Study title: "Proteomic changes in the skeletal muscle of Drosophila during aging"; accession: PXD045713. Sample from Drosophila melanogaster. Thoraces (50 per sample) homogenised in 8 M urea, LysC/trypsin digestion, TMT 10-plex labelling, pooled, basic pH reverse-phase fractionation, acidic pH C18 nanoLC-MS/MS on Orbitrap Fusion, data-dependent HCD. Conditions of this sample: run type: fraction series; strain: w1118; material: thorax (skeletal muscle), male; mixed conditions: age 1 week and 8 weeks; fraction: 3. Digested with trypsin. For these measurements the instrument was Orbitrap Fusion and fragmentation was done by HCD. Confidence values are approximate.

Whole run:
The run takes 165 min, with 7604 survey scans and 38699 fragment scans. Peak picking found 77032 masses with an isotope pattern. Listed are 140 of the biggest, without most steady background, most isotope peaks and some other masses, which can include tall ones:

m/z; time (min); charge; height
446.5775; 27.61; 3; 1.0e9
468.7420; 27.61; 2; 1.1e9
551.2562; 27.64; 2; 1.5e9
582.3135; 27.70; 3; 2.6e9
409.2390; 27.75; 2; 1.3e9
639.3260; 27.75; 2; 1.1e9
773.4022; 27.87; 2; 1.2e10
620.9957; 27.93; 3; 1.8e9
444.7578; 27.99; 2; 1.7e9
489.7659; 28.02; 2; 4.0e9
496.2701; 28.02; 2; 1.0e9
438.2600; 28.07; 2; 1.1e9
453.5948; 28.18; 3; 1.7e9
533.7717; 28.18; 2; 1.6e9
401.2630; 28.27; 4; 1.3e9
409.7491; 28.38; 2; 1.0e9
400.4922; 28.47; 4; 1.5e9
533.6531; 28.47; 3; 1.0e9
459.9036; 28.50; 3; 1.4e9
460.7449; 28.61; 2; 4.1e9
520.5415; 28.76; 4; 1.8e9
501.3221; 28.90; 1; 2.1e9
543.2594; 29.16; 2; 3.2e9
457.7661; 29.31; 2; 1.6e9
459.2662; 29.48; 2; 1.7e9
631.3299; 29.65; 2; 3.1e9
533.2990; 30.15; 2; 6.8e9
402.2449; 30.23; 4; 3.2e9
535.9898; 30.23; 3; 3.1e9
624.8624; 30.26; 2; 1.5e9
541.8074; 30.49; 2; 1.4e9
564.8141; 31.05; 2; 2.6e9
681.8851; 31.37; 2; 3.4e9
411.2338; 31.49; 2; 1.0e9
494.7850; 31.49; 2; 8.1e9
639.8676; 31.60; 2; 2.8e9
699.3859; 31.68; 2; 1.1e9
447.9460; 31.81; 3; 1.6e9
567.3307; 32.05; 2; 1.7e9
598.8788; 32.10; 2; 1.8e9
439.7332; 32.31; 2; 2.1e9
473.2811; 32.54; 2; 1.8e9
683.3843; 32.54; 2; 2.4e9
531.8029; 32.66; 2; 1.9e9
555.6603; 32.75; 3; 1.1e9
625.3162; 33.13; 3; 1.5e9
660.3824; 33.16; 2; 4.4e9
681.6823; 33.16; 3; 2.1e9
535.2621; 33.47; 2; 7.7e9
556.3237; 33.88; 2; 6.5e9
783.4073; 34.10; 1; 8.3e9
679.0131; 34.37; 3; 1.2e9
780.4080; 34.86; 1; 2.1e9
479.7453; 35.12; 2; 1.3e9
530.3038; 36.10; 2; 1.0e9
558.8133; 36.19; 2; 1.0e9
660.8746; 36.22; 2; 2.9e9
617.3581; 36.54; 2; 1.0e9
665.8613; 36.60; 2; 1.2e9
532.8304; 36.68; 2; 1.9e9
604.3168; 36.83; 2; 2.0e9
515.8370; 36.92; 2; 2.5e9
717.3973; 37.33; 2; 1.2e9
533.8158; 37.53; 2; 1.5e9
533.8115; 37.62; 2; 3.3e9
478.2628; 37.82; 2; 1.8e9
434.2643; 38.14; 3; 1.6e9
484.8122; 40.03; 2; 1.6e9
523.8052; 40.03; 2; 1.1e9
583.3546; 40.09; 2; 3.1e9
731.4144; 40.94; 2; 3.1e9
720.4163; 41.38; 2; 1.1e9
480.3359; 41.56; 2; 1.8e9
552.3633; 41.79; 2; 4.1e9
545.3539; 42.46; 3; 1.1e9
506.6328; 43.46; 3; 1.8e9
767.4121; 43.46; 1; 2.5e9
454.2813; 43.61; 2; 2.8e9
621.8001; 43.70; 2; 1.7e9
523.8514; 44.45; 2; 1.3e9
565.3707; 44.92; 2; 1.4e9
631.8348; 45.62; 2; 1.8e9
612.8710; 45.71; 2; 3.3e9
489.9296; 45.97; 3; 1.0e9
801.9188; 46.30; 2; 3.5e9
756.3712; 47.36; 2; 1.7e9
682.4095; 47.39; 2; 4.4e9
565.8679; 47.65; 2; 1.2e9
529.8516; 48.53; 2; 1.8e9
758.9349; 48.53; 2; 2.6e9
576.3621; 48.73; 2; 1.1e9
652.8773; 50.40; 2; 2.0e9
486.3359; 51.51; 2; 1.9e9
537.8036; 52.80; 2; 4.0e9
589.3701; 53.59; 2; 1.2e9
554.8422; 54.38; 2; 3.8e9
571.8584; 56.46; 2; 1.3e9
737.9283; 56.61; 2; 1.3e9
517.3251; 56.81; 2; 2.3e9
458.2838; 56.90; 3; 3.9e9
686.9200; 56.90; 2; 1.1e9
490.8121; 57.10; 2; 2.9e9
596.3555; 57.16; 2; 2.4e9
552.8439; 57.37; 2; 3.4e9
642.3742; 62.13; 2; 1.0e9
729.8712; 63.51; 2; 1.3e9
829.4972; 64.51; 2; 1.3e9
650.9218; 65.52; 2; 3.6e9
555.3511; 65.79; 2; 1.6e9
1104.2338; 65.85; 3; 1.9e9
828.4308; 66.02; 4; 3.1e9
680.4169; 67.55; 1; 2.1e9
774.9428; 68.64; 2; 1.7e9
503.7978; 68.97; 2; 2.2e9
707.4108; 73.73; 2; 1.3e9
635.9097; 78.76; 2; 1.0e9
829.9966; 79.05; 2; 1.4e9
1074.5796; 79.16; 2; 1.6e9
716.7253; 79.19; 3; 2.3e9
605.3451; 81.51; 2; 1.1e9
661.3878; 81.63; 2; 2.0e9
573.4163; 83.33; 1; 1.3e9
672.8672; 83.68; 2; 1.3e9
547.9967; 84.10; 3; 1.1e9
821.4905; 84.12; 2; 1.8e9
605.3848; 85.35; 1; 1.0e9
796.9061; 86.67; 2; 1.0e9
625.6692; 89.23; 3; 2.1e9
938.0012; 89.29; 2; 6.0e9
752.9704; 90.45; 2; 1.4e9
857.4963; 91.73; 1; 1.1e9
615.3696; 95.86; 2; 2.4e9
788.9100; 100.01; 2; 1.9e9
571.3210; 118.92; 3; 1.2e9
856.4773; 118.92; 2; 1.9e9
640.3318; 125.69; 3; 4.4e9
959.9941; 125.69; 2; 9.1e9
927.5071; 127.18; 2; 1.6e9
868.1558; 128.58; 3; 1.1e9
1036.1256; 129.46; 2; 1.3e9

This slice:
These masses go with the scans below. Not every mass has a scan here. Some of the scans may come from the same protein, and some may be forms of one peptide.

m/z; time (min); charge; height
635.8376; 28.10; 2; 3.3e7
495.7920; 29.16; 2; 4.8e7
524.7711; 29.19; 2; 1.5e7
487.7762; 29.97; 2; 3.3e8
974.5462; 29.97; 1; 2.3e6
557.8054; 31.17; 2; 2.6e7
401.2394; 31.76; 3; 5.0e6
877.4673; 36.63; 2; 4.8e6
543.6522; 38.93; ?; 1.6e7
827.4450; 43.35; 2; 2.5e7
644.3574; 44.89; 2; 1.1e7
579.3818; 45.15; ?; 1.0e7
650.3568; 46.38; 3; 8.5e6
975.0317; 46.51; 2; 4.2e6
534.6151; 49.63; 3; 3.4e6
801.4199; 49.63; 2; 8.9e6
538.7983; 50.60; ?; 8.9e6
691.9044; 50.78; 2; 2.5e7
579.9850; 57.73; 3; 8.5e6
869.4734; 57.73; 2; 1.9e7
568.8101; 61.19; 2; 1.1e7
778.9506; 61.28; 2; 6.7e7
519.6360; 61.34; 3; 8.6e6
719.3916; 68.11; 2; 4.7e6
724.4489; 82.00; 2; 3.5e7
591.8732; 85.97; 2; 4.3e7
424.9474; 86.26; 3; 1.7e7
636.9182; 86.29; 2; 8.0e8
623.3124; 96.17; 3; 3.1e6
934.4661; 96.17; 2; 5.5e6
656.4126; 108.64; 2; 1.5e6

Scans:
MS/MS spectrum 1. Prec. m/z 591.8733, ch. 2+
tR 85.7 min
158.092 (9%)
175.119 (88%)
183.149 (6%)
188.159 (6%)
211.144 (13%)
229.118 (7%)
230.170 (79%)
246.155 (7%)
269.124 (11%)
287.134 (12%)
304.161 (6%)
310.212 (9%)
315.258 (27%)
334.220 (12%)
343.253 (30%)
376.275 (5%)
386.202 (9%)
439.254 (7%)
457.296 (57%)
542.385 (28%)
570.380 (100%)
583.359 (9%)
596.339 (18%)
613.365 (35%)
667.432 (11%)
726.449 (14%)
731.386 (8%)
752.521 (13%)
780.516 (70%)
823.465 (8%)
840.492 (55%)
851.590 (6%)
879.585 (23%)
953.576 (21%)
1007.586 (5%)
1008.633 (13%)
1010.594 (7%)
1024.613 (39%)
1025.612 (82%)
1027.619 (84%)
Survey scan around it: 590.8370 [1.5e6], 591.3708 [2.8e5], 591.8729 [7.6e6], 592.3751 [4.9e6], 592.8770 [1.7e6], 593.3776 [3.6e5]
Plausible peptides: {"(+229.16)-INLPLVER": 0.99}
Annotation:
- y1, 175.119
- y2, 304.161
- y5, 613.365
- y6, 726.449
- y7, 840.492
- b1, 343.253
- b2, 457.296
- b3, 570.380
- b4, 667.432
- b5, 780.516
- b6, 879.585
- b7, 1008.633
- y1-17, 158.092
- y2-17, 287.134
- y3-17, 386.202
- y5-17, 596.339
- y7-17, 823.465
- a1, 315.258
- a3, 542.385
- a5, 752.521
- a6, 851.590
- prec-17(2+), 583.359
- internal-LP-28, 183.149
- internal-LP, 211.144
- internal-VE, 229.118
- internal-PLV, 310.212
- internal-PLVE, 439.254
- cleaved tag, 230.170

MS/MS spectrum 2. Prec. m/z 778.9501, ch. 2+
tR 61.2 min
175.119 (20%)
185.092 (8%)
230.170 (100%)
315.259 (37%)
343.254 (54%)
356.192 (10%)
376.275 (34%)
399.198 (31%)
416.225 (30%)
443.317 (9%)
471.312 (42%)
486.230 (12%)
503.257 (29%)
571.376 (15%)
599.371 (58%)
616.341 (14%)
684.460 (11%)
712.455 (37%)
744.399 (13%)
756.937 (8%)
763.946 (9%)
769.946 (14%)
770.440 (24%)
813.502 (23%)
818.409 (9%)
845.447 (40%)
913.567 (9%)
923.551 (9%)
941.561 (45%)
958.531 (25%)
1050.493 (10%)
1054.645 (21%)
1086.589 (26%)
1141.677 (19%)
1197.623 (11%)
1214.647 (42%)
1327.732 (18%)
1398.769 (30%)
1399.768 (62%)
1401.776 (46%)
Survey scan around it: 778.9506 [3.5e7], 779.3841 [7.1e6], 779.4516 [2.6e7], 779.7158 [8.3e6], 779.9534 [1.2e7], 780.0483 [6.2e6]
Plausible peptides: {"(+229.16)-LQQITQISPSGR": 0.99}
Annotation:
- y1, 175.119
- y4, 416.225
- y5, 503.257
- y6, 616.341
- y7, 744.399
- y8, 845.447
- y9, 958.531
- y10, 1086.589
- y11, 1214.647
- b1, 343.254
- b2, 471.312
- b3, 599.371
- b4, 712.455
- b5, 813.502
- b6, 941.561
- b7, 1054.645
- b8, 1141.677
- y4-17, 399.198
- y5-17, 486.230
- y11-17, 1197.623
- b6-18, 923.551
- a1, 315.259
- a2, 443.317
- a3, 571.376
- a4, 684.460
- a6, 913.567
- prec-18(2+), 769.946
- prec-17(2+), 770.440
- internal-SP, 185.092
- cleaved tag, 230.170

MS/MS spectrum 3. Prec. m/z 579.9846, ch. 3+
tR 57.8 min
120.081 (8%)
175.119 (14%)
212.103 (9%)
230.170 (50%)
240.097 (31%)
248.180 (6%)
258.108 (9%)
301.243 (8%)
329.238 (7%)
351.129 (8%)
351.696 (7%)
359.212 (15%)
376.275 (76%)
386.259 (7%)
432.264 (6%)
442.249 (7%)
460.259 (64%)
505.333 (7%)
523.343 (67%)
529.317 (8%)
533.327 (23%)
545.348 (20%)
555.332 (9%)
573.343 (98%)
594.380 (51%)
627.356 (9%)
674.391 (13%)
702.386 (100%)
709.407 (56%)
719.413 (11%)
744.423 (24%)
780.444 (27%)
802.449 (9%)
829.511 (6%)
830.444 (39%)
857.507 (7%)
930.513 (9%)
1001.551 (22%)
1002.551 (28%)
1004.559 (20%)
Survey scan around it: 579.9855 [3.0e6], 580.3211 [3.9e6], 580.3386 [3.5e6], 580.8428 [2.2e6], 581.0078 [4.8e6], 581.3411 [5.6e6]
Plausible peptides: {"(+229.16)-ETIEQQADAFK(+229.16)": 0.99}
Annotation:
- y1, 376.275
- y2, 523.343
- y3, 594.380
- y4, 709.407
- y5, 780.444
- b1, 359.212
- b2, 460.259
- b3, 573.343
- b4, 702.386
- b5, 830.444
- y2-18, 505.333
- b2-18, 442.249
- b3-18, 555.332
- a2, 432.264
- a3, 545.348
- a4, 674.391
- a5, 802.449
- internal-EQ-18, 240.097
- internal-EQ, 258.108
- imm. F, 120.081
- cleaved tag, 230.170

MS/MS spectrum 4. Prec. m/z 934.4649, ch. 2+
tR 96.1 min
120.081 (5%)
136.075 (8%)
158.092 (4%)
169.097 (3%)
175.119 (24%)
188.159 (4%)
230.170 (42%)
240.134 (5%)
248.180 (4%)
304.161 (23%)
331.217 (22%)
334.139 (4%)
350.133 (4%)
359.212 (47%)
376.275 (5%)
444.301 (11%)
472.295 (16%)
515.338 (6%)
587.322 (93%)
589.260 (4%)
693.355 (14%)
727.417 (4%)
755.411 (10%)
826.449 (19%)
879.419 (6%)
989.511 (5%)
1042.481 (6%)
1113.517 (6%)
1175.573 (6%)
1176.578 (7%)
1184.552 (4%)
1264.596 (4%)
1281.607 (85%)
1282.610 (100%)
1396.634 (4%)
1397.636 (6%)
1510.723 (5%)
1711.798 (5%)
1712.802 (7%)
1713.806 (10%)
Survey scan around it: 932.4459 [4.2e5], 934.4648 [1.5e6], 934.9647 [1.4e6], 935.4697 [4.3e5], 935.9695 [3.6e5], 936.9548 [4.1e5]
Plausible peptides: {"(+229.16)-EIDPAAYGEFLEER": 0.99}
Annotation:
- y1, 175.119
- y2, 304.161
- y5, 693.355
- y7, 879.419
- y8, 1042.481
- y9, 1113.517
- y10, 1184.552
- y11, 1281.607
- y12, 1396.634
- b1, 359.212
- b2, 472.295
- b3, 587.322
- b5, 755.411
- b6, 826.449
- b7, 989.511
- b9, 1175.573
- y1-17, 158.092
- a1, 331.217
- a2, 444.301
- a5, 727.417
- internal-PA, 169.097
- internal-PAA, 240.134
- internal-GEF, 334.139
- internal-YGE, 350.133
- internal-PAAYGE, 589.260
- imm. F, 120.081
- imm. Y, 136.075
- cleaved tag, 230.170
- b9 isotope, 1176.578
- y11 isotope, 1282.610
- y12 isotope, 1397.636

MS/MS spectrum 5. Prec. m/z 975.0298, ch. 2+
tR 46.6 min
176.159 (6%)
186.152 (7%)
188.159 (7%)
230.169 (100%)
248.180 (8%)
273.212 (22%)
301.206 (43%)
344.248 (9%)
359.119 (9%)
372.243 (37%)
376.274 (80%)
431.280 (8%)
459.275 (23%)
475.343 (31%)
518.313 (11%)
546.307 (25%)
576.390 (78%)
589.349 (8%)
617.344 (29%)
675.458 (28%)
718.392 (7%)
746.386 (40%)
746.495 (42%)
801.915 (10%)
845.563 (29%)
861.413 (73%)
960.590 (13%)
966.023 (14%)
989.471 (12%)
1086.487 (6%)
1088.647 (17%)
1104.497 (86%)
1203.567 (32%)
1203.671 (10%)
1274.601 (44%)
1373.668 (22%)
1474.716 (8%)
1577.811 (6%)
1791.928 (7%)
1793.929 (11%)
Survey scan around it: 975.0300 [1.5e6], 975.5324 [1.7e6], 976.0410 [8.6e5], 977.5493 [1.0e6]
Plausible peptides: {"(+229.16)-AASSAEDQDVAVTVK(+229.16)": 0.99}
Annotation:
- y1, 376.274
- y2, 475.343
- y3, 576.390
- y4, 675.458
- y5, 746.495
- y6, 845.563
- y7, 960.590
- y8, 1088.647
- y9, 1203.671
- y13, 1577.811
- b1, 301.206
- b2, 372.243
- b3, 459.275
- b4, 546.307
- b5, 617.344
- b6, 746.386
- b7, 861.413
- b8, 989.471
- b9, 1104.497
- b10, 1203.567
- b11, 1274.601
- b12, 1373.668
- b13, 1474.716
- b9-18, 1086.487
- a1, 273.212
- a2, 344.248
- a3, 431.280
- a4, 518.313
- a5, 589.349
- a6, 718.392
- prec-18(2+), 966.023
- internal-DQD, 359.119
- cleaved tag, 230.169

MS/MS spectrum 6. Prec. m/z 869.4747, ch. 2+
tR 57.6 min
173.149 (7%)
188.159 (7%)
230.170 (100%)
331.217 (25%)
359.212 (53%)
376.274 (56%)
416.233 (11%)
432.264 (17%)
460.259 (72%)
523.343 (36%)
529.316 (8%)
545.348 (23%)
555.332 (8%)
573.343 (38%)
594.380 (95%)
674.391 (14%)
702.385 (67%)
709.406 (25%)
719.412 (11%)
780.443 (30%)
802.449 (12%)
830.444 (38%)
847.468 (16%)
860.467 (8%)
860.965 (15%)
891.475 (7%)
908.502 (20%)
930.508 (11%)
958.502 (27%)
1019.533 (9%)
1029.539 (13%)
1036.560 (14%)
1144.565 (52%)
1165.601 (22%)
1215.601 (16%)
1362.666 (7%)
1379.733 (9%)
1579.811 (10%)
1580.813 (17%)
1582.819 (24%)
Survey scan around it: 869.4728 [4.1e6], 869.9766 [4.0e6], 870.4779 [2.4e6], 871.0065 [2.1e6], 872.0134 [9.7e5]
The same neutral mass as scan 3, at another charge and at about the same time. Shared peaks include scan 3's b3, b4, b5, y1, y2, y3, y4 and y5.
Plausible peptides: {"(+229.16)-ETIEQQADAFK(+229.16)": 0.99}
Annotation:
- y1, 376.274
- y2, 523.343
- y3, 594.380
- y4, 709.406
- y5, 780.443
- y6, 908.502
- y7, 1036.560
- y8, 1165.601
- y10, 1379.733
- b1, 359.212
- b2, 460.259
- b3, 573.343
- b4, 702.385
- b5, 830.444
- b6, 958.502
- b7, 1029.539
- b8, 1144.565
- b9, 1215.601
- b10, 1362.666
- y6-17, 891.475
- y7-17, 1019.533
- b3-18, 555.332
- a1, 331.217
- a2, 432.264
- a3, 545.348
- a4, 674.391
- a5, 802.449
- a6, 930.508
- prec-18(2+), 860.467
- prec-17(2+), 860.965
- cleaved tag, 230.170

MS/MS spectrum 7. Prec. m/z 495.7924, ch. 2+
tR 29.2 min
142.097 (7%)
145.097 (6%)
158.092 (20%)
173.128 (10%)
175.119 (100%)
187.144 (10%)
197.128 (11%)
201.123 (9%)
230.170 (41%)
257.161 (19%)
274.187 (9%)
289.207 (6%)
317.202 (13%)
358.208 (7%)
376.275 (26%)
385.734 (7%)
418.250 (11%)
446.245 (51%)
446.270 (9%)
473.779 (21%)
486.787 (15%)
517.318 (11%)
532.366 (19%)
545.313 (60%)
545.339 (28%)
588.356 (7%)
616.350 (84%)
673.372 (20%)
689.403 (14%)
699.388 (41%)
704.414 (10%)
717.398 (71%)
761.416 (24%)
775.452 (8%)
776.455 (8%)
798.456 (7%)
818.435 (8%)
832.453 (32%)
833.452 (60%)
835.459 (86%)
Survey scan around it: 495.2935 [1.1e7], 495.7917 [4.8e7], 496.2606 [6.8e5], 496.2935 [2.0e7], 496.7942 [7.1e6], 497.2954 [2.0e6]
Plausible peptides: {"(+229.16)-SEVATVR": 0.99}
Annotation:
- y1, 175.119
- y2, 274.187
- y4, 446.270
- y5, 545.339
- b1, 317.202
- b2, 446.245
- b3, 545.313
- b4, 616.350
- b5, 717.398
- y1-17, 158.092
- y2-17, 257.161
- y3-17, 358.208
- b5-18, 699.388
- b6-18, 798.456
- a1, 289.207
- a2, 418.250
- a3, 517.318
- a4, 588.356
- a5, 689.403
- prec-18(2+), 486.787
- internal-TV-28, 173.128
- internal-TV, 201.123
- cleaved tag, 230.170

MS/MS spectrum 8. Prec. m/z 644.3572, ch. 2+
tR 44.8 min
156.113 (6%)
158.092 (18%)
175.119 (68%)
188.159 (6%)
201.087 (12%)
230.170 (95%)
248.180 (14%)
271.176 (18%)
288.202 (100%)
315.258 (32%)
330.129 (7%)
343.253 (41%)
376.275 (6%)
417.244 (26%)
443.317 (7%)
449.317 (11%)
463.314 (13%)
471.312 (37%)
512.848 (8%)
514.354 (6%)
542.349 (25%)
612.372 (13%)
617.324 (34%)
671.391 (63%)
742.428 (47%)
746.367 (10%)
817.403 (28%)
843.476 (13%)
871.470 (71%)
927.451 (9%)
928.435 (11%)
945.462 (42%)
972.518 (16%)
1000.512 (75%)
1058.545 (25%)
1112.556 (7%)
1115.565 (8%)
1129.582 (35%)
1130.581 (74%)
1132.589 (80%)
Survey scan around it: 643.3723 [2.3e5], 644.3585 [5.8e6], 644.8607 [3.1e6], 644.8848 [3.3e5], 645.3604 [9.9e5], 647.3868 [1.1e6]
Plausible peptides: {"(+229.16)-LQAEAEELR": 0.99}
Annotation:
- y1, 175.119
- y2, 288.202
- y3, 417.244
- y5, 617.324
- y6, 746.367
- y7, 817.403
- y8, 945.462
- b1, 343.253
- b2, 471.312
- b3, 542.349
- b4, 671.391
- b5, 742.428
- b6, 871.470
- b7, 1000.512
- y1-17, 158.092
- y2-17, 271.176
- y8-18, 927.451
- y8-17, 928.435
- a1, 315.258
- a2, 443.317
- a3, 514.354
- a6, 843.476
- a7, 972.518
- internal-AE, 201.087
- internal-EAE, 330.129
- cleaved tag, 230.170

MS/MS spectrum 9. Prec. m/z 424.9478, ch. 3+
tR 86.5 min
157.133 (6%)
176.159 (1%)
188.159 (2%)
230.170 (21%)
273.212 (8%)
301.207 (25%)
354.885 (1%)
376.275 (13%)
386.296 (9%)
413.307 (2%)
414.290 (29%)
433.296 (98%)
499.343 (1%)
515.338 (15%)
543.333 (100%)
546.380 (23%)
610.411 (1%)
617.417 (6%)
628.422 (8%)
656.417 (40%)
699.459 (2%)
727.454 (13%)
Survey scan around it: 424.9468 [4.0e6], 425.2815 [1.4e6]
Plausible peptides: {"(+229.16)-AIELALGK(+229.16)": 0.99}
Annotation:
- y1, 376.275
- y2, 433.296
- y3, 546.380
- y4, 617.417
- b1, 301.207
- b2, 414.290
- b3, 543.333
- b4, 656.417
- b5, 727.454
- a1, 273.212
- a2, 386.296
- a3, 515.338
- a4, 628.422
- a5, 699.459
- cleaved tag, 230.170

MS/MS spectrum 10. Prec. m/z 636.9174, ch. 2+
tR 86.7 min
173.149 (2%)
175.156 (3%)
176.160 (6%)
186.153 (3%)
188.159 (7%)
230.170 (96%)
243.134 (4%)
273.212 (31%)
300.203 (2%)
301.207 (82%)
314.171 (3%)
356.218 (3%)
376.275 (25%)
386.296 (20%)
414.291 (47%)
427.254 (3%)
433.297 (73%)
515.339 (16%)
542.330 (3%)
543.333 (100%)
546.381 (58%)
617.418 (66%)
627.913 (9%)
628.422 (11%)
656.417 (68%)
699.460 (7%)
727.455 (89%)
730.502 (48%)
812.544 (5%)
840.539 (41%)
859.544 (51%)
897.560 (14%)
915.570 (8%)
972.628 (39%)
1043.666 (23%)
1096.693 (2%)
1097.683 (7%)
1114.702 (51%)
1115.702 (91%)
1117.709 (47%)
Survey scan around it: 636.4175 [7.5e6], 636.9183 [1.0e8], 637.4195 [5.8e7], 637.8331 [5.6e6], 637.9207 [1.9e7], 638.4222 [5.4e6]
Same neutral mass as scan 9, at another charge and at about the same time. Shared peaks include that scan's b2, b3, b4, b5, y1, y2, y3 and y4.
Plausible peptides: {"(+229.16)-AIELALGK(+229.16)": 0.99}
Annotation:
- y1, 376.275
- y2, 433.297
- y3, 546.381
- y4, 617.418
- y5, 730.502
- y6, 859.544
- y7, 972.628
- b1, 301.207
- b2, 414.291
- b3, 543.333
- b4, 656.417
- b5, 727.455
- b6, 840.539
- b7, 897.560
- a1, 273.212
- a2, 386.296
- a3, 515.339
- a4, 628.422
- a5, 699.460
- a6, 812.544
- prec-18(2+), 627.913
- internal-IE, 243.134
- internal-ELA, 314.171
- internal-IEL, 356.218
- internal-IELA, 427.254
- cleaved tag, 230.170

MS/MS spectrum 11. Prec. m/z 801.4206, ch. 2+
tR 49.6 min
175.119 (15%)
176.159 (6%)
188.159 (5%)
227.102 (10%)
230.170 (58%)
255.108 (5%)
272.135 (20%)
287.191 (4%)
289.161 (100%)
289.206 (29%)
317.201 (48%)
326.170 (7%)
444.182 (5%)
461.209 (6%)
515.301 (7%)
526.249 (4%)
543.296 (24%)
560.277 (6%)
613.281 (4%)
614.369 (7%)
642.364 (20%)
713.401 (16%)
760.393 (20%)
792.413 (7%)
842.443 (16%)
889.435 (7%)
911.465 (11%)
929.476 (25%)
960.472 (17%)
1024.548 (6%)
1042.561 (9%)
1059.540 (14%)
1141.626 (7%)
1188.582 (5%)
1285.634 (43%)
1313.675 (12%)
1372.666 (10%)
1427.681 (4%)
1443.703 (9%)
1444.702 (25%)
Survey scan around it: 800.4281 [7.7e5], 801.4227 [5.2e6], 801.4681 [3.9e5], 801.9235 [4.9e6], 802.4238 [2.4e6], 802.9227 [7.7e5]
Plausible peptides: {"(+229.16)-SPEVAESIVGDNR": 0.99}
Annotation:
- y1, 175.119
- y2, 289.161
- y4, 461.209
- y5, 560.277
- y7, 760.393
- y8, 889.435
- y9, 960.472
- y10, 1059.540
- y11, 1188.582
- y12, 1285.634
- b1, 317.201
- b3, 543.296
- b4, 642.364
- b5, 713.401
- b6, 842.443
- b7, 929.476
- b8, 1042.561
- b9, 1141.626
- b11, 1313.675
- y2-17, 272.135
- y4-17, 444.182
- b7-18, 911.465
- b8-18, 1024.548
- a1, 289.206
- a3, 515.301
- a4, 614.369
- prec-18(2+), 792.413
- internal-PE, 227.102
- internal-PEV, 326.170
- internal-PEVAE, 526.249
- internal-PEVAES, 613.281
- cleaved tag, 230.170

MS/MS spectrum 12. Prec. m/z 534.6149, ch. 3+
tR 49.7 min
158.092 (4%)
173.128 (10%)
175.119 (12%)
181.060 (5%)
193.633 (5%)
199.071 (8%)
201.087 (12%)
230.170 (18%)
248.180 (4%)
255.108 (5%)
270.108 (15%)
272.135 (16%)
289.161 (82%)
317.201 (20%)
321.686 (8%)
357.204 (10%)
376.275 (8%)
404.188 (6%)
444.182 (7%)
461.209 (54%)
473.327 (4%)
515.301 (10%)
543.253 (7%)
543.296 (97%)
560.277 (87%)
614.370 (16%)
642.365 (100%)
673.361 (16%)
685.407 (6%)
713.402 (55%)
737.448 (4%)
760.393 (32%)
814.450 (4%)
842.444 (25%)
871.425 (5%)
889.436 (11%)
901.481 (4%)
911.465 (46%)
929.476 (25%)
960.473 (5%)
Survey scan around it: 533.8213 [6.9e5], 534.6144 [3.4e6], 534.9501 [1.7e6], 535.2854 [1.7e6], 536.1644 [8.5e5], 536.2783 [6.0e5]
The same neutral mass as scan 11, at another charge and at about the same time. Shared peaks include scan 11's b7, y1, y2, y4, y5, y7, y8 and y9.
Plausible peptides: {"(+229.16)-SPEVAESIVGDNR": 0.99}
Annotation:
- y1, 175.119
- y2, 289.161
- y3, 404.188
- y4, 461.209
- y5, 560.277
- y6, 673.361
- y7, 760.393
- y8, 889.436
- y9, 960.473
- b1, 317.201
- b3, 543.296
- b4, 642.365
- b5, 713.402
- b6, 842.444
- b7, 929.476
- y1-17, 158.092
- y2-17, 272.135
- y4-17, 444.182
- y5-17, 543.253
- y8-18, 871.425
- b7-18, 911.465
- a3, 515.301
- a4, 614.370
- a5, 685.407
- a6, 814.450
- a7, 901.481
- internal-AE, 201.087
- cleaved tag, 230.170

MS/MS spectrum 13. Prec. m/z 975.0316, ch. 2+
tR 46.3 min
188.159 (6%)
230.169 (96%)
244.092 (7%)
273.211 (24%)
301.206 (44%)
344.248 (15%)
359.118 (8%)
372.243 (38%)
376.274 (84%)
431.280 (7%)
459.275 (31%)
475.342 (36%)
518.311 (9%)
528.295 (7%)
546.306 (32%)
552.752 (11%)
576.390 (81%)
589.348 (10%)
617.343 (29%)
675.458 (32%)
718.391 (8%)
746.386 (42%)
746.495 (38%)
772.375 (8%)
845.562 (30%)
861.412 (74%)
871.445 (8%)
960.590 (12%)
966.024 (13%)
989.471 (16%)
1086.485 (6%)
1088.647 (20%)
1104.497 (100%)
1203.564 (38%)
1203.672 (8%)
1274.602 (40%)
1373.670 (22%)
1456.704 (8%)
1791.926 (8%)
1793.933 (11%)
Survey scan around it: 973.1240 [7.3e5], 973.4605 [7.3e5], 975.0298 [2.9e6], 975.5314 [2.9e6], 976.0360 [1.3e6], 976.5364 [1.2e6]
The same precursor as scan 5 and at about the same time. The peaks in common include scan 5's y2, y3, y4, y5, y6, y7, y8 and y9.
Plausible peptides: {"(+229.16)-AASSAEDQDVAVTVK(+229.16)": 0.99}
Annotation:
- y1, 376.274
- y2, 475.342
- y3, 576.390
- y4, 675.458
- y5, 746.495
- y6, 845.562
- y7, 960.590
- y8, 1088.647
- y9, 1203.672
- b1, 301.206
- b2, 372.243
- b3, 459.275
- b4, 546.306
- b5, 617.343
- b6, 746.386
- b7, 861.412
- b8, 989.471
- b9, 1104.497
- b10, 1203.564
- b11, 1274.602
- b12, 1373.670
- b4-18, 528.295
- b9-18, 1086.485
- b13-18, 1456.704
- a1, 273.211
- a2, 344.248
- a3, 431.280
- a4, 518.311
- a5, 589.348
- a6, 718.391
- prec-18(2+), 966.024
- internal-DQ, 244.092
- internal-DQD, 359.118
- cleaved tag, 230.169

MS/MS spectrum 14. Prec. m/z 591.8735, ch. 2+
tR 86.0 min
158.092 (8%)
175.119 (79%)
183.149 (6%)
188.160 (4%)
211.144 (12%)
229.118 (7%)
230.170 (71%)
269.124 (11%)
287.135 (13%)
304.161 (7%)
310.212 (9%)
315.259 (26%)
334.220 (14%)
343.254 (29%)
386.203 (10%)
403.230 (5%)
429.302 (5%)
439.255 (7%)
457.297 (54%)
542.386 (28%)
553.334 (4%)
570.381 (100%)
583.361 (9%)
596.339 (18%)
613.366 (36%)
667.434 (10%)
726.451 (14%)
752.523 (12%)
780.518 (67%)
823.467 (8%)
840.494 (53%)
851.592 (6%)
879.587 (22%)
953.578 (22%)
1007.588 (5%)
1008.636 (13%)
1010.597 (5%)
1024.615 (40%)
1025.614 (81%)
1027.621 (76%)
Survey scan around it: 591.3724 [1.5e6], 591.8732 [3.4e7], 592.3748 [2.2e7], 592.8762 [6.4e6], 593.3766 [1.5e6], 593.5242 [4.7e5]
The same precursor as scan 1 and at about the same time. The peaks in common include that scan's b5, b6, b7, y1, y2, y5, y6 and y7.
Plausible peptides: {"(+229.16)-INLPLVER": 0.99}
Annotation:
- y1, 175.119
- y2, 304.161
- y3, 403.230
- y5, 613.366
- y6, 726.451
- y7, 840.494
- b1, 343.254
- b2, 457.297
- b3, 570.381
- b4, 667.434
- b5, 780.518
- b6, 879.587
- b7, 1008.636
- y1-17, 158.092
- y2-17, 287.135
- y3-17, 386.203
- y5-17, 596.339
- y7-17, 823.467
- a1, 315.259
- a2, 429.302
- a3, 542.386
- a5, 752.523
- a6, 851.592
- prec-17(2+), 583.361
- internal-LP-28, 183.149
- internal-LP, 211.144
- internal-VE, 229.118
- internal-PLV, 310.212
- internal-PLVE, 439.255
- cleaved tag, 230.170

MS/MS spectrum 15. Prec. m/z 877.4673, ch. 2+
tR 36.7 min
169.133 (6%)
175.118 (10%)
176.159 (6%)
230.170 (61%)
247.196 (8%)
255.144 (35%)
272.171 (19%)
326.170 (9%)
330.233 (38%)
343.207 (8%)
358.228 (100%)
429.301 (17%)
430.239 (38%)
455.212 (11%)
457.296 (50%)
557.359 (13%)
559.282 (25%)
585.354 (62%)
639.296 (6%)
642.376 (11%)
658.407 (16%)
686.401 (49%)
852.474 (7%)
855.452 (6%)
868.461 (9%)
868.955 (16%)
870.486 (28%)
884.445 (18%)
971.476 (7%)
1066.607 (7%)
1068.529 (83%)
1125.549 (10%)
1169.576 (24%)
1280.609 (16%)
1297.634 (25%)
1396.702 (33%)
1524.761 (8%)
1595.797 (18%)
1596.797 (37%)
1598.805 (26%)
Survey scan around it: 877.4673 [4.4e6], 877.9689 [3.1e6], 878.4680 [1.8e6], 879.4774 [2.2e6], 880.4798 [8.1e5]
Plausible peptides: {"(+229.16)-QVQTPSPVEESAPR": 0.99}
Annotation:
- y1, 175.118
- y2, 272.171
- y3, 343.207
- y4, 430.239
- y5, 559.282
- y8, 884.445
- y9, 971.476
- y10, 1068.529
- y11, 1169.576
- y12, 1297.634
- y13, 1396.702
- b1, 358.228
- b2, 457.296
- b3, 585.354
- b4, 686.401
- b6, 870.486
- b8, 1066.607
- y2-17, 255.144
- y12-17, 1280.609
- b6-18, 852.474
- a1, 330.233
- a2, 429.301
- a3, 557.359
- a4, 658.407
- prec-18(2+), 868.461
- prec-17(2+), 868.955
- internal-PVE, 326.170
- internal-PVEE, 455.212
- internal-PSPVEE, 639.296
- cleaved tag, 230.170

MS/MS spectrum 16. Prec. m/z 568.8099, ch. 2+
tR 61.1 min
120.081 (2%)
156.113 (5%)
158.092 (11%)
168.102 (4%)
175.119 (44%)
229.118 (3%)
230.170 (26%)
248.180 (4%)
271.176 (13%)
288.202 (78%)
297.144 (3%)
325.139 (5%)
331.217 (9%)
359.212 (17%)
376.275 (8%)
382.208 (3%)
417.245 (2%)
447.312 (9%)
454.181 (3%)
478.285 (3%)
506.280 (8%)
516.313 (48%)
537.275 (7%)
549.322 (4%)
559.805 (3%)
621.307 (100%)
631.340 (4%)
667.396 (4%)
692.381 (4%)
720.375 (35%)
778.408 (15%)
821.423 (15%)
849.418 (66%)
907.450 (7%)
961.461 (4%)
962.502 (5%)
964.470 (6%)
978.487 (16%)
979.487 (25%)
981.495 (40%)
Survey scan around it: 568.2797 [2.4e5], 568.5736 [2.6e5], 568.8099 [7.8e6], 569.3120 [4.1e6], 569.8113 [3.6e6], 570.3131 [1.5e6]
Plausible peptides: {"(+229.16)-EFDVELR": 0.99}
Annotation:
- y1, 175.119
- y2, 288.202
- y3, 417.245
- y4, 516.313
- y5, 631.340
- y6, 778.408
- b1, 359.212
- b2, 506.280
- b3, 621.307
- b4, 720.375
- b5, 849.418
- b6, 962.502
- y1-17, 158.092
- y2-17, 271.176
- a1, 331.217
- a2, 478.285
- a4, 692.381
- a5, 821.423
- prec-18(2+), 559.805
- internal-VE, 229.118
- imm. F, 120.081
- cleaved tag, 230.170

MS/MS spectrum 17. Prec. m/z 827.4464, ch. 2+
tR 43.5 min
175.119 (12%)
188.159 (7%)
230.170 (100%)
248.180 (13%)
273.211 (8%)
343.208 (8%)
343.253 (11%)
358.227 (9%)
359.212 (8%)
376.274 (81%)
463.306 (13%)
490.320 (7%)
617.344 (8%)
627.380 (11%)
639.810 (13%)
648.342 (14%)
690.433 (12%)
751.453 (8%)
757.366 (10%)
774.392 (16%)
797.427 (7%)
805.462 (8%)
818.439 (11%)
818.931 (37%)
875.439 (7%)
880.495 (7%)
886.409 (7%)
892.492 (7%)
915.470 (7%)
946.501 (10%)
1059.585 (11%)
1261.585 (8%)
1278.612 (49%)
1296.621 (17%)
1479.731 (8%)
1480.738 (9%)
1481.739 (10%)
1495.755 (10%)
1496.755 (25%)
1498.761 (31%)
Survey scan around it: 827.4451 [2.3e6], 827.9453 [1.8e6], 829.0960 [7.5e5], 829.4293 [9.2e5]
Plausible peptides: {"(+229.16)-ESGRDELFDK(+229.16)": 0.90}
Annotation:
- y1, 376.274
- y4, 751.453
- y5, 880.495
- y9(2+), 648.342
- b1, 359.212
- b5, 774.392
- b9, 1278.612
- b9(2+), 639.810
- b5-17, 757.366
- b6-17, 886.409
- b9-17, 1261.585
- prec-18(2+), 818.439
- prec-17(2+), 818.931
- cleaved tag, 230.170

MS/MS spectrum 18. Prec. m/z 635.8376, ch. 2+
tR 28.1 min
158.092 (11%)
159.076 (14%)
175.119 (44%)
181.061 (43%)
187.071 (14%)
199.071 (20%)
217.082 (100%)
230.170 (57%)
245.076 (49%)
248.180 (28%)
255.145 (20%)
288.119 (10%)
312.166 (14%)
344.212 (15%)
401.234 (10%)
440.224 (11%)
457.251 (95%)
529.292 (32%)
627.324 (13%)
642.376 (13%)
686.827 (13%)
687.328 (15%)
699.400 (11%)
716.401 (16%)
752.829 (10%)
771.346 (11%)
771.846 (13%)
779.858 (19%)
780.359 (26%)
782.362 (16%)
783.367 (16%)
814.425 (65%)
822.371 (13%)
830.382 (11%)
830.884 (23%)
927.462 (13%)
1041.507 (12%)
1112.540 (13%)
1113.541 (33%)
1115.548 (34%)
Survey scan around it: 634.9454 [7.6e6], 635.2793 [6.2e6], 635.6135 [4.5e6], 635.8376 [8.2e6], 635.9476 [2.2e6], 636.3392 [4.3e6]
Plausible peptides: {"(+229.16)-NGQIGDQGPR": 0.99}
Annotation:
- y1, 175.119
- y4, 457.251
- y9, 927.462
- b1, 344.212
- b2, 401.234
- b3, 529.292
- b4, 642.376
- b5, 699.400
- b6, 814.425
- y1-17, 158.092
- y2-17, 255.145
- y3-17, 312.166
- y4-17, 440.224
- prec-17(2+), 627.324
- cleaved tag, 230.170

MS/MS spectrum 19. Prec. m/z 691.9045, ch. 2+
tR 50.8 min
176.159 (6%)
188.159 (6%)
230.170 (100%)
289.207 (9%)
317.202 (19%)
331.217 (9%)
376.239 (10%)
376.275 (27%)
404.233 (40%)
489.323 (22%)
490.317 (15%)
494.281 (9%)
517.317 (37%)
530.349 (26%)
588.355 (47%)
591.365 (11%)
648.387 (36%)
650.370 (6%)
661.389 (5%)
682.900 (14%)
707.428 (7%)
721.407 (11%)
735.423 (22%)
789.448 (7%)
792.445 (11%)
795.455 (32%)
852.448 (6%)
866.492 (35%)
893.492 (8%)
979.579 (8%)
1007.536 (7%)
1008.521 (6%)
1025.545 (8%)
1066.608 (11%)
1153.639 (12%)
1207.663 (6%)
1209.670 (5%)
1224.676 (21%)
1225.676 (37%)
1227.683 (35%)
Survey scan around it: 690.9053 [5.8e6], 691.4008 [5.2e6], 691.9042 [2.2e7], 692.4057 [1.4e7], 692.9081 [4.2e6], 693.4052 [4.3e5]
Plausible peptides: {"(+229.16)-SSIAFGTNK(+229.16)": 0.99}
Annotation:
- y1, 376.275
- y2, 490.317
- y3, 591.365
- y4, 648.387
- y5, 795.455
- y6, 866.492
- y7, 979.579
- y8, 1066.608
- b1, 317.202
- b2, 404.233
- b3, 517.317
- b4, 588.355
- b5, 735.423
- b6, 792.445
- b7, 893.492
- b8, 1007.536
- a1, 289.207
- a2, 376.239
- a3, 489.323
- a5, 707.428
- prec-18(2+), 682.900
- cleaved tag, 230.170

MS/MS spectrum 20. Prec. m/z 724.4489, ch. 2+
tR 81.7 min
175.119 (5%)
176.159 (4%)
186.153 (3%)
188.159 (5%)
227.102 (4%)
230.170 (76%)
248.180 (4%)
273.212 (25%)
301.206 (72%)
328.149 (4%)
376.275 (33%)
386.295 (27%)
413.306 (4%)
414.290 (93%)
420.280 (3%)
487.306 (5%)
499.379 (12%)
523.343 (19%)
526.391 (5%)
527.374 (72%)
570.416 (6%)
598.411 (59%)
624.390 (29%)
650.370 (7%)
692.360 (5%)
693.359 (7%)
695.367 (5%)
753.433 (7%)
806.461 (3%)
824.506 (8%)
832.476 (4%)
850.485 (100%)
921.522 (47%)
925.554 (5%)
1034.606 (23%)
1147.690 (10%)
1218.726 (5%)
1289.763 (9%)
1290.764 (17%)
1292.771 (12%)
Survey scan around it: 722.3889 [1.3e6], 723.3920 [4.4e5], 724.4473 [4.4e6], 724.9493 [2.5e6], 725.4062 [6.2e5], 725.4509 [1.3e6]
Plausible peptides: {"(+229.16)-AIIAPETFK(+229.16)": 0.99}
Annotation:
- y1, 376.275
- y2, 523.343
- y3, 624.390
- y4, 753.433
- y5, 850.485
- y6, 921.522
- y7, 1034.606
- y8, 1147.690
- b1, 301.206
- b2, 414.290
- b3, 527.374
- b4, 598.411
- b6, 824.506
- b7, 925.554
- y5-18, 832.476
- a1, 273.212
- a2, 386.295
- a3, 499.379
- a4, 570.416
- internal-PE, 227.102
- internal-PET, 328.149
- cleaved tag, 230.170

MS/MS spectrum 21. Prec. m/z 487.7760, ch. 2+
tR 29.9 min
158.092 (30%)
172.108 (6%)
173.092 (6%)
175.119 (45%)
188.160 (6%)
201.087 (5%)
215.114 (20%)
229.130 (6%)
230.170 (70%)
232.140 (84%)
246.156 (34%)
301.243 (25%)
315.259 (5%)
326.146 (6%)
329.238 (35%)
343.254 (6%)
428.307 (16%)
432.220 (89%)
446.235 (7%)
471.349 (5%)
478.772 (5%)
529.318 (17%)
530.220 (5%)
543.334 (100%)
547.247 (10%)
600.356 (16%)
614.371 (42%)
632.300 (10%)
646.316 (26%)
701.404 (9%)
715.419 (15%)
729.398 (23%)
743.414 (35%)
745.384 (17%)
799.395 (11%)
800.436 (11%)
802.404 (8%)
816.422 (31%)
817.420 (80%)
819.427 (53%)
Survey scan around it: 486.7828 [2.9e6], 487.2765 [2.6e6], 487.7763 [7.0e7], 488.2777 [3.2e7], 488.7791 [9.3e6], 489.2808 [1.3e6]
Plausible peptides: {"(+229.16)-VVDAEGR": 0.98}
Annotation:
- y1, 175.119
- y2, 232.140
- y4, 432.220
- y5, 547.247
- y6, 646.316
- b1, 329.238
- b2, 428.307
- b3, 543.334
- b4, 614.371
- b5, 743.414
- b6, 800.436
- y1-17, 158.092
- y2-17, 215.114
- y5-17, 530.220
- a1, 301.243
- a5, 715.419
- prec-18(2+), 478.772
- internal-AE-28, 173.092
- internal-AE, 201.087
- cleaved tag, 230.170

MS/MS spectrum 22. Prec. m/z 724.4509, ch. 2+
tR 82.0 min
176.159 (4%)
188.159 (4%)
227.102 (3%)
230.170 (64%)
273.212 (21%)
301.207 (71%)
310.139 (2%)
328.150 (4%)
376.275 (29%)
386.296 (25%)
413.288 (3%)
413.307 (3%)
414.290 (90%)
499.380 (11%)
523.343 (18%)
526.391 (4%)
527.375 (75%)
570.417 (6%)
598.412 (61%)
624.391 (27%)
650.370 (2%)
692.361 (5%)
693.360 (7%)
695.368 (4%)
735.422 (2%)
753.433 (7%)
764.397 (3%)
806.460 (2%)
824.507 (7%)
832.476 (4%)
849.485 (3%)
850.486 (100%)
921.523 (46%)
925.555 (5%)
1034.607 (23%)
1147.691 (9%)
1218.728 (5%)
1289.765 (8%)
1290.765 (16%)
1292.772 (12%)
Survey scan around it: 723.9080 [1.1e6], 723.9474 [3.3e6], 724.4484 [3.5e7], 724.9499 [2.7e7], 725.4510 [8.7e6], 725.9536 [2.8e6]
The same precursor as scan 20 and at about the same time. Shared peaks include that scan's y1, y2, y3, y4, y5, y6, y7 and y8.
Plausible peptides: {"(+229.16)-AIIAPETFK(+229.16)": 0.99}
Annotation:
- y1, 376.275
- y2, 523.343
- y3, 624.391
- y4, 753.433
- y5, 850.486
- y6, 921.523
- y7, 1034.607
- y8, 1147.691
- b1, 301.207
- b2, 414.290
- b3, 527.375
- b4, 598.412
- b6, 824.507
- b7, 925.555
- y4-18, 735.422
- y5-18, 832.476
- a1, 273.212
- a2, 386.296
- a3, 499.380
- a4, 570.417
- internal-PE, 227.102
- internal-PET-18, 310.139
- internal-PET, 328.150
- cleaved tag, 230.170

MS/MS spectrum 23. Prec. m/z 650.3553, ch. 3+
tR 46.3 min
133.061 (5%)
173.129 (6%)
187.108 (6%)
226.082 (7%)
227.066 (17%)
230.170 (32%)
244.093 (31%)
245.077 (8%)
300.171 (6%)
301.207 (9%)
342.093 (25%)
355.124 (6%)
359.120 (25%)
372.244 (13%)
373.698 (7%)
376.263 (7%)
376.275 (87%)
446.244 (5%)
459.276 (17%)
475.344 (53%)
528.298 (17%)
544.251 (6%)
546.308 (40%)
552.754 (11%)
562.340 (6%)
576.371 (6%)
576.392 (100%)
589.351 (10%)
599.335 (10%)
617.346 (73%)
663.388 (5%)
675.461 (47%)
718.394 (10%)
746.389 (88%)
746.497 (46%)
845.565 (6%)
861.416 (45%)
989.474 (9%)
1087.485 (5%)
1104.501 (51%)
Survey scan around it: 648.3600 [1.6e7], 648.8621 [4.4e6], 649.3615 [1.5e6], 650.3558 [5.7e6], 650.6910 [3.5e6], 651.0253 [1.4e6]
Same neutral mass as scan 5, at another charge and at about the same time. Recurring here: scan 5's b8, b9, y1, y2, y3, y4, y5 and y6.
Plausible peptides: {"(+229.16)-AASSAEDQDVAVTVK(+229.16)": 0.99}
Annotation:
- y1, 376.275
- y2, 475.344
- y3, 576.392
- y4, 675.461
- y5, 746.497
- y6, 845.565
- b1, 301.207
- b2, 372.244
- b3, 459.276
- b4, 546.308
- b5, 617.346
- b6, 746.389
- b7, 861.416
- b8, 989.474
- b9, 1104.501
- b4-18, 528.298
- b5-18, 599.335
- a5, 589.351
- a6, 718.394
- internal-ED-18, 227.066
- internal-DQ, 244.093
- internal-ED, 245.077
- internal-DQD, 359.120
- cleaved tag, 230.170

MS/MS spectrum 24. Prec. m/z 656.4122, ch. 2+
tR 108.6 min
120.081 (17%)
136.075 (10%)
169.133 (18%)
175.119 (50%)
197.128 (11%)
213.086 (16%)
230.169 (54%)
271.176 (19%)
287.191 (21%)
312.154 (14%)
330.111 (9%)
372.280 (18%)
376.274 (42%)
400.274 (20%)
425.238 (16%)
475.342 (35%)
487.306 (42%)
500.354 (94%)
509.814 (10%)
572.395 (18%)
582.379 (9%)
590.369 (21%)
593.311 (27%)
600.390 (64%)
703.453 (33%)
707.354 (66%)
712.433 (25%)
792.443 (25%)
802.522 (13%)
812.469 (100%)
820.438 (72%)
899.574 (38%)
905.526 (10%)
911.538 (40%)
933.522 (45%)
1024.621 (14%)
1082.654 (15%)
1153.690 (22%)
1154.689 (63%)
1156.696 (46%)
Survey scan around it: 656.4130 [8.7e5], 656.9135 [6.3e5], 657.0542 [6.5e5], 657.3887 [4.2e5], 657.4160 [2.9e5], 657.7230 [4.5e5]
Plausible peptides: {"(+229.16)-GISIPDVILR": 0.99}
Annotation:
- y1, 175.119
- y4, 500.354
- y6, 712.433
- b1, 287.191
- b2, 400.274
- b3, 487.306
- b4, 600.390
- b6, 812.469
- b7, 911.538
- b8, 1024.621
- y2-17, 271.176
- b4-18, 582.379
- a2, 372.280
- a4, 572.395
- internal-PD, 213.086
- internal-PDV, 312.154
- internal-IPDV, 425.238
- cleaved tag, 230.169

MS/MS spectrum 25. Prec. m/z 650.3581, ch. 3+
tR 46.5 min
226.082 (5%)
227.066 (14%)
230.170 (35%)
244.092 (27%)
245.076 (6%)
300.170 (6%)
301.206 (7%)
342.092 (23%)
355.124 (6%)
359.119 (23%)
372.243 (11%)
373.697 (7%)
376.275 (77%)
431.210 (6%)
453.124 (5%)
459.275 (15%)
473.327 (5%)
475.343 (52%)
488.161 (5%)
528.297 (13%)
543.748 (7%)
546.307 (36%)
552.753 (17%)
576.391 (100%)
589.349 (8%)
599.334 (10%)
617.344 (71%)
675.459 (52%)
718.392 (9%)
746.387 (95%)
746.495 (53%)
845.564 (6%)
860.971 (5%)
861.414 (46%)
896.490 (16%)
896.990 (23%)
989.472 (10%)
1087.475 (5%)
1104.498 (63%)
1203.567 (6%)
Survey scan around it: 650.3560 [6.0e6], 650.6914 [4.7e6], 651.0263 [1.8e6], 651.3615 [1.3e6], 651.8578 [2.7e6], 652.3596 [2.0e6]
The same neutral mass as scan 13, in a different charge state and at about the same time. Recurring here: that scan's b9, b10, y1, y2, y3, y4, y5 and y6.
Plausible peptides: {"(+229.16)-AASSAEDQDVAVTVK(+229.16)": 0.99}
Annotation:
- y1, 376.275
- y2, 475.343
- y3, 576.391
- y4, 675.459
- y5, 746.495
- y6, 845.564
- b1, 301.206
- b2, 372.243
- b3, 459.275
- b4, 546.307
- b5, 617.344
- b6, 746.387
- b7, 861.414
- b8, 989.472
- b9, 1104.498
- b10, 1203.567
- b4-18, 528.297
- b5-18, 599.334
- b9-17, 1087.475
- a5, 589.349
- a6, 718.392
- internal-ED-18, 227.066
- internal-DQ, 244.092
- internal-ED, 245.076
- internal-DQD, 359.119
- internal-EDQD, 488.161
- cleaved tag, 230.170

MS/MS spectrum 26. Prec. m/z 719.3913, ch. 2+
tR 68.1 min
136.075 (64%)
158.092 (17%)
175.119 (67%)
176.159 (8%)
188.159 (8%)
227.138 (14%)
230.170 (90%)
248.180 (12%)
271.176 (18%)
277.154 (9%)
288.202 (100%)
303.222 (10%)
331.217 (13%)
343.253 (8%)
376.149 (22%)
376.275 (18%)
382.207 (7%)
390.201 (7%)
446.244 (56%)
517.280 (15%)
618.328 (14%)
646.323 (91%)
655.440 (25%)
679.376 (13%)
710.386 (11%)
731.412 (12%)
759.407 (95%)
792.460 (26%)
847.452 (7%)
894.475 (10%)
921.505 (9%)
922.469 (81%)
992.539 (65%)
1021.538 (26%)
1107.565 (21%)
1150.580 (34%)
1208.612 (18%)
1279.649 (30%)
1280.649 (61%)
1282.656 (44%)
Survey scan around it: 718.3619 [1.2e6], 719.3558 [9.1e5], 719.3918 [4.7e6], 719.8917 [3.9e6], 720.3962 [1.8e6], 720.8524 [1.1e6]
Plausible peptides: {"(+229.16)-TDAEIYVELR": 0.99}
Annotation:
- y1, 175.119
- y2, 288.202
- y5, 679.376
- y6, 792.460
- y7, 921.505
- y8, 992.539
- y9, 1107.565
- b1, 331.217
- b2, 446.244
- b3, 517.280
- b4, 646.323
- b5, 759.407
- b6, 922.469
- b7, 1021.538
- b8, 1150.580
- y1-17, 158.092
- y2-17, 271.176
- a1, 303.222
- a4, 618.328
- a5, 731.412
- a6, 894.475
- prec-18(2+), 710.386
- internal-IY, 277.154
- imm. Y, 136.075
- cleaved tag, 230.170

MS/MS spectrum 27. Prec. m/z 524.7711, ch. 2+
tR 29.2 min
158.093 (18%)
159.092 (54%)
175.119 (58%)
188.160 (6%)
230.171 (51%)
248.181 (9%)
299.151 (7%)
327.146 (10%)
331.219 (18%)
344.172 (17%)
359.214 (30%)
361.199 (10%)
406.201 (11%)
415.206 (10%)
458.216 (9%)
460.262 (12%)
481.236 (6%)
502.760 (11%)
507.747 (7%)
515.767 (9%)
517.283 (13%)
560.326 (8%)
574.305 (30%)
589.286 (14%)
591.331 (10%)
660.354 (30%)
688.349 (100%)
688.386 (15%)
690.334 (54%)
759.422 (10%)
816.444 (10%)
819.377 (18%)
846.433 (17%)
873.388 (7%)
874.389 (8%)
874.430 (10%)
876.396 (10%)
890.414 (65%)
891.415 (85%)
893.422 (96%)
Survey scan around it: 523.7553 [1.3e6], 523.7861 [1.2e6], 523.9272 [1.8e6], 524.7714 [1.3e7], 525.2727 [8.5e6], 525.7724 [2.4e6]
Plausible peptides: {"(+229.16)-ETGGNWR": 0.99}
Annotation:
- y1, 175.119
- y2, 361.199
- y5, 589.286
- y6, 690.334
- b1, 359.214
- b2, 460.262
- b3, 517.283
- b4, 574.305
- b5, 688.349
- b6, 874.430
- y1-17, 158.093
- y2-17, 344.172
- y3-17, 458.216
- a1, 331.219
- a5, 660.354
- a6, 846.433
- prec-18(2+), 515.767
- imm. W, 159.092
- cleaved tag, 230.171

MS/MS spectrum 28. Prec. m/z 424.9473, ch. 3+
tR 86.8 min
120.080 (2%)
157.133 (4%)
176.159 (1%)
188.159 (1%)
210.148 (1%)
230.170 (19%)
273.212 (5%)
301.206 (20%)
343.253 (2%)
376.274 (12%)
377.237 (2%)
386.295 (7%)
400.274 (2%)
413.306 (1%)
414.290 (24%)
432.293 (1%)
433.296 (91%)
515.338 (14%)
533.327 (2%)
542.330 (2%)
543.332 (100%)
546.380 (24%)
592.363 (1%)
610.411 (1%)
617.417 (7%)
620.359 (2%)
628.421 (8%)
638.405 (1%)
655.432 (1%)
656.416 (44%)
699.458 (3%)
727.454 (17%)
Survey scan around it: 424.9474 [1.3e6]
The same neutral mass as scan 10, at another charge and at about the same time. Shared peaks include scan 10's b2, b3, b4, b5, y1, y2, y3 and y4.
Plausible peptides: {"(+229.16)-AIELALGK(+229.16)": 0.99}
Annotation:
- y1, 376.274
- y2, 433.296
- y3, 546.380
- y4, 617.417
- b1, 301.206
- b2, 414.290
- b3, 543.332
- b4, 656.416
- b5, 727.454
- b4-18, 638.405
- a1, 273.212
- a2, 386.295
- a3, 515.338
- a4, 628.421
- a5, 699.458
- cleaved tag, 230.170

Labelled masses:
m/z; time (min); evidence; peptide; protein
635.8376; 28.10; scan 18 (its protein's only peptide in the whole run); (+229.16)-NGQIGDQGPR; vkg (rests on one peptide)
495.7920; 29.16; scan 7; (+229.16)-SEVATVR; Uncharacterized protein, isoform D (M9PCE3)
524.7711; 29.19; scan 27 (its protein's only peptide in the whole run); (+229.16)-ETGGNWR; eIF3a (rests on one peptide)
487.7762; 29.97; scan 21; (+229.16)-VVDAEGR; Acsf2
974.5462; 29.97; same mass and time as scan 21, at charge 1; (+229.16)-VVDAEGR; Acsf2
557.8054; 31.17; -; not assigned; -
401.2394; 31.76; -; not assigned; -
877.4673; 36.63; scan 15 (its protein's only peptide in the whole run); (+229.16)-QVQTPSPVEESAPR; Myd88 (rests on one peptide)
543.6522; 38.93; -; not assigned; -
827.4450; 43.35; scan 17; (+229.16)-ESGRDELFDK(+229.16); Opa1
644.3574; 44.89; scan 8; (+229.16)-LQAEAEELR; Uncharacterized protein, isoform D (M9PCE3)
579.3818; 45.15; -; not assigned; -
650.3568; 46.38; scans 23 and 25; (+229.16)-AASSAEDQDVAVTVK(+229.16); Uncharacterized protein, isoform D (M9PCE3)
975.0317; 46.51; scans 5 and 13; (+229.16)-AASSAEDQDVAVTVK(+229.16); Uncharacterized protein, isoform D (M9PCE3)
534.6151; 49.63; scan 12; (+229.16)-SPEVAESIVGDNR; Atat
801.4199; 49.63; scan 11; (+229.16)-SPEVAESIVGDNR; Atat
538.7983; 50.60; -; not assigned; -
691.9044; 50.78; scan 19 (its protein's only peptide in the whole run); (+229.16)-SSIAFGTNK(+229.16); PGAP1 (rests on one peptide)
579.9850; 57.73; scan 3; (+229.16)-ETIEQQADAFK(+229.16); Opa1
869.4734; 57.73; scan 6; (+229.16)-ETIEQQADAFK(+229.16); Opa1
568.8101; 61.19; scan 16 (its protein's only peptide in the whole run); (+229.16)-EFDVELR; Cytochrome b5-related protein (Q9VJI1) (rests on one peptide)
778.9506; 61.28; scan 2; (+229.16)-LQQITQISPSGR; Atat
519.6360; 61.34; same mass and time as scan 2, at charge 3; (+229.16)-LQQITQISPSGR; Atat
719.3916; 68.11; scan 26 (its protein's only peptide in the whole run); (+229.16)-TDAEIYVELR; Pak3 (rests on one peptide)
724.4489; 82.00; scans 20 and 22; (+229.16)-AIIAPETFK(+229.16); Acsf2
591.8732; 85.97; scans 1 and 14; (+229.16)-INLPLVER; GH02222p (Q8MSK6)
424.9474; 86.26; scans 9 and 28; (+229.16)-AIELALGK(+229.16); Got2-RA
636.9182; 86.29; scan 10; (+229.16)-AIELALGK(+229.16); Got2-RA
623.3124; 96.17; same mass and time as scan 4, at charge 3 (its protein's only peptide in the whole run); (+229.16)-EIDPAAYGEFLEER; mRpL11 (rests on one peptide)
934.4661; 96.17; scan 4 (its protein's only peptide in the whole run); (+229.16)-EIDPAAYGEFLEER; mRpL11 (rests on one peptide)
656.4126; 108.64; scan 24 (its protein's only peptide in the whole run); (+229.16)-GISIPDVILR; Exo70 (rests on one peptide)

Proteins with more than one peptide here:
- Scans 2, 11 and 12: 2 peptides of Alpha-tubulin N-acetyltransferase 1 (Atat, Q9VSY4). These scans cover residues 246-257 and 358-370 of its 461 residues.
- Scans 3, 6 and 17: 2 peptides of Dynamin-like GTPase OPA1, mitochondrial (Opa1, A1Z9N0). These scans cover residues 569-579 and 598-607 of its 972 residues.
- Scans 5, 7, 8, 13, 23 and 25: 3 peptides of Uncharacterized protein, isoform D (Dmel\CG18304, M9PCE3). These scans cover residues 124-138, 552-560 and 1316-1322 of its 1901 residues.
- Scans 20, 21 and 22: 2 peptides of Medium-chain acyl-CoA ligase ACSF2, mitochondrial (Acsf2, Q9VMR6). These scans cover residues 149-157 and 414-420 of its 593 residues.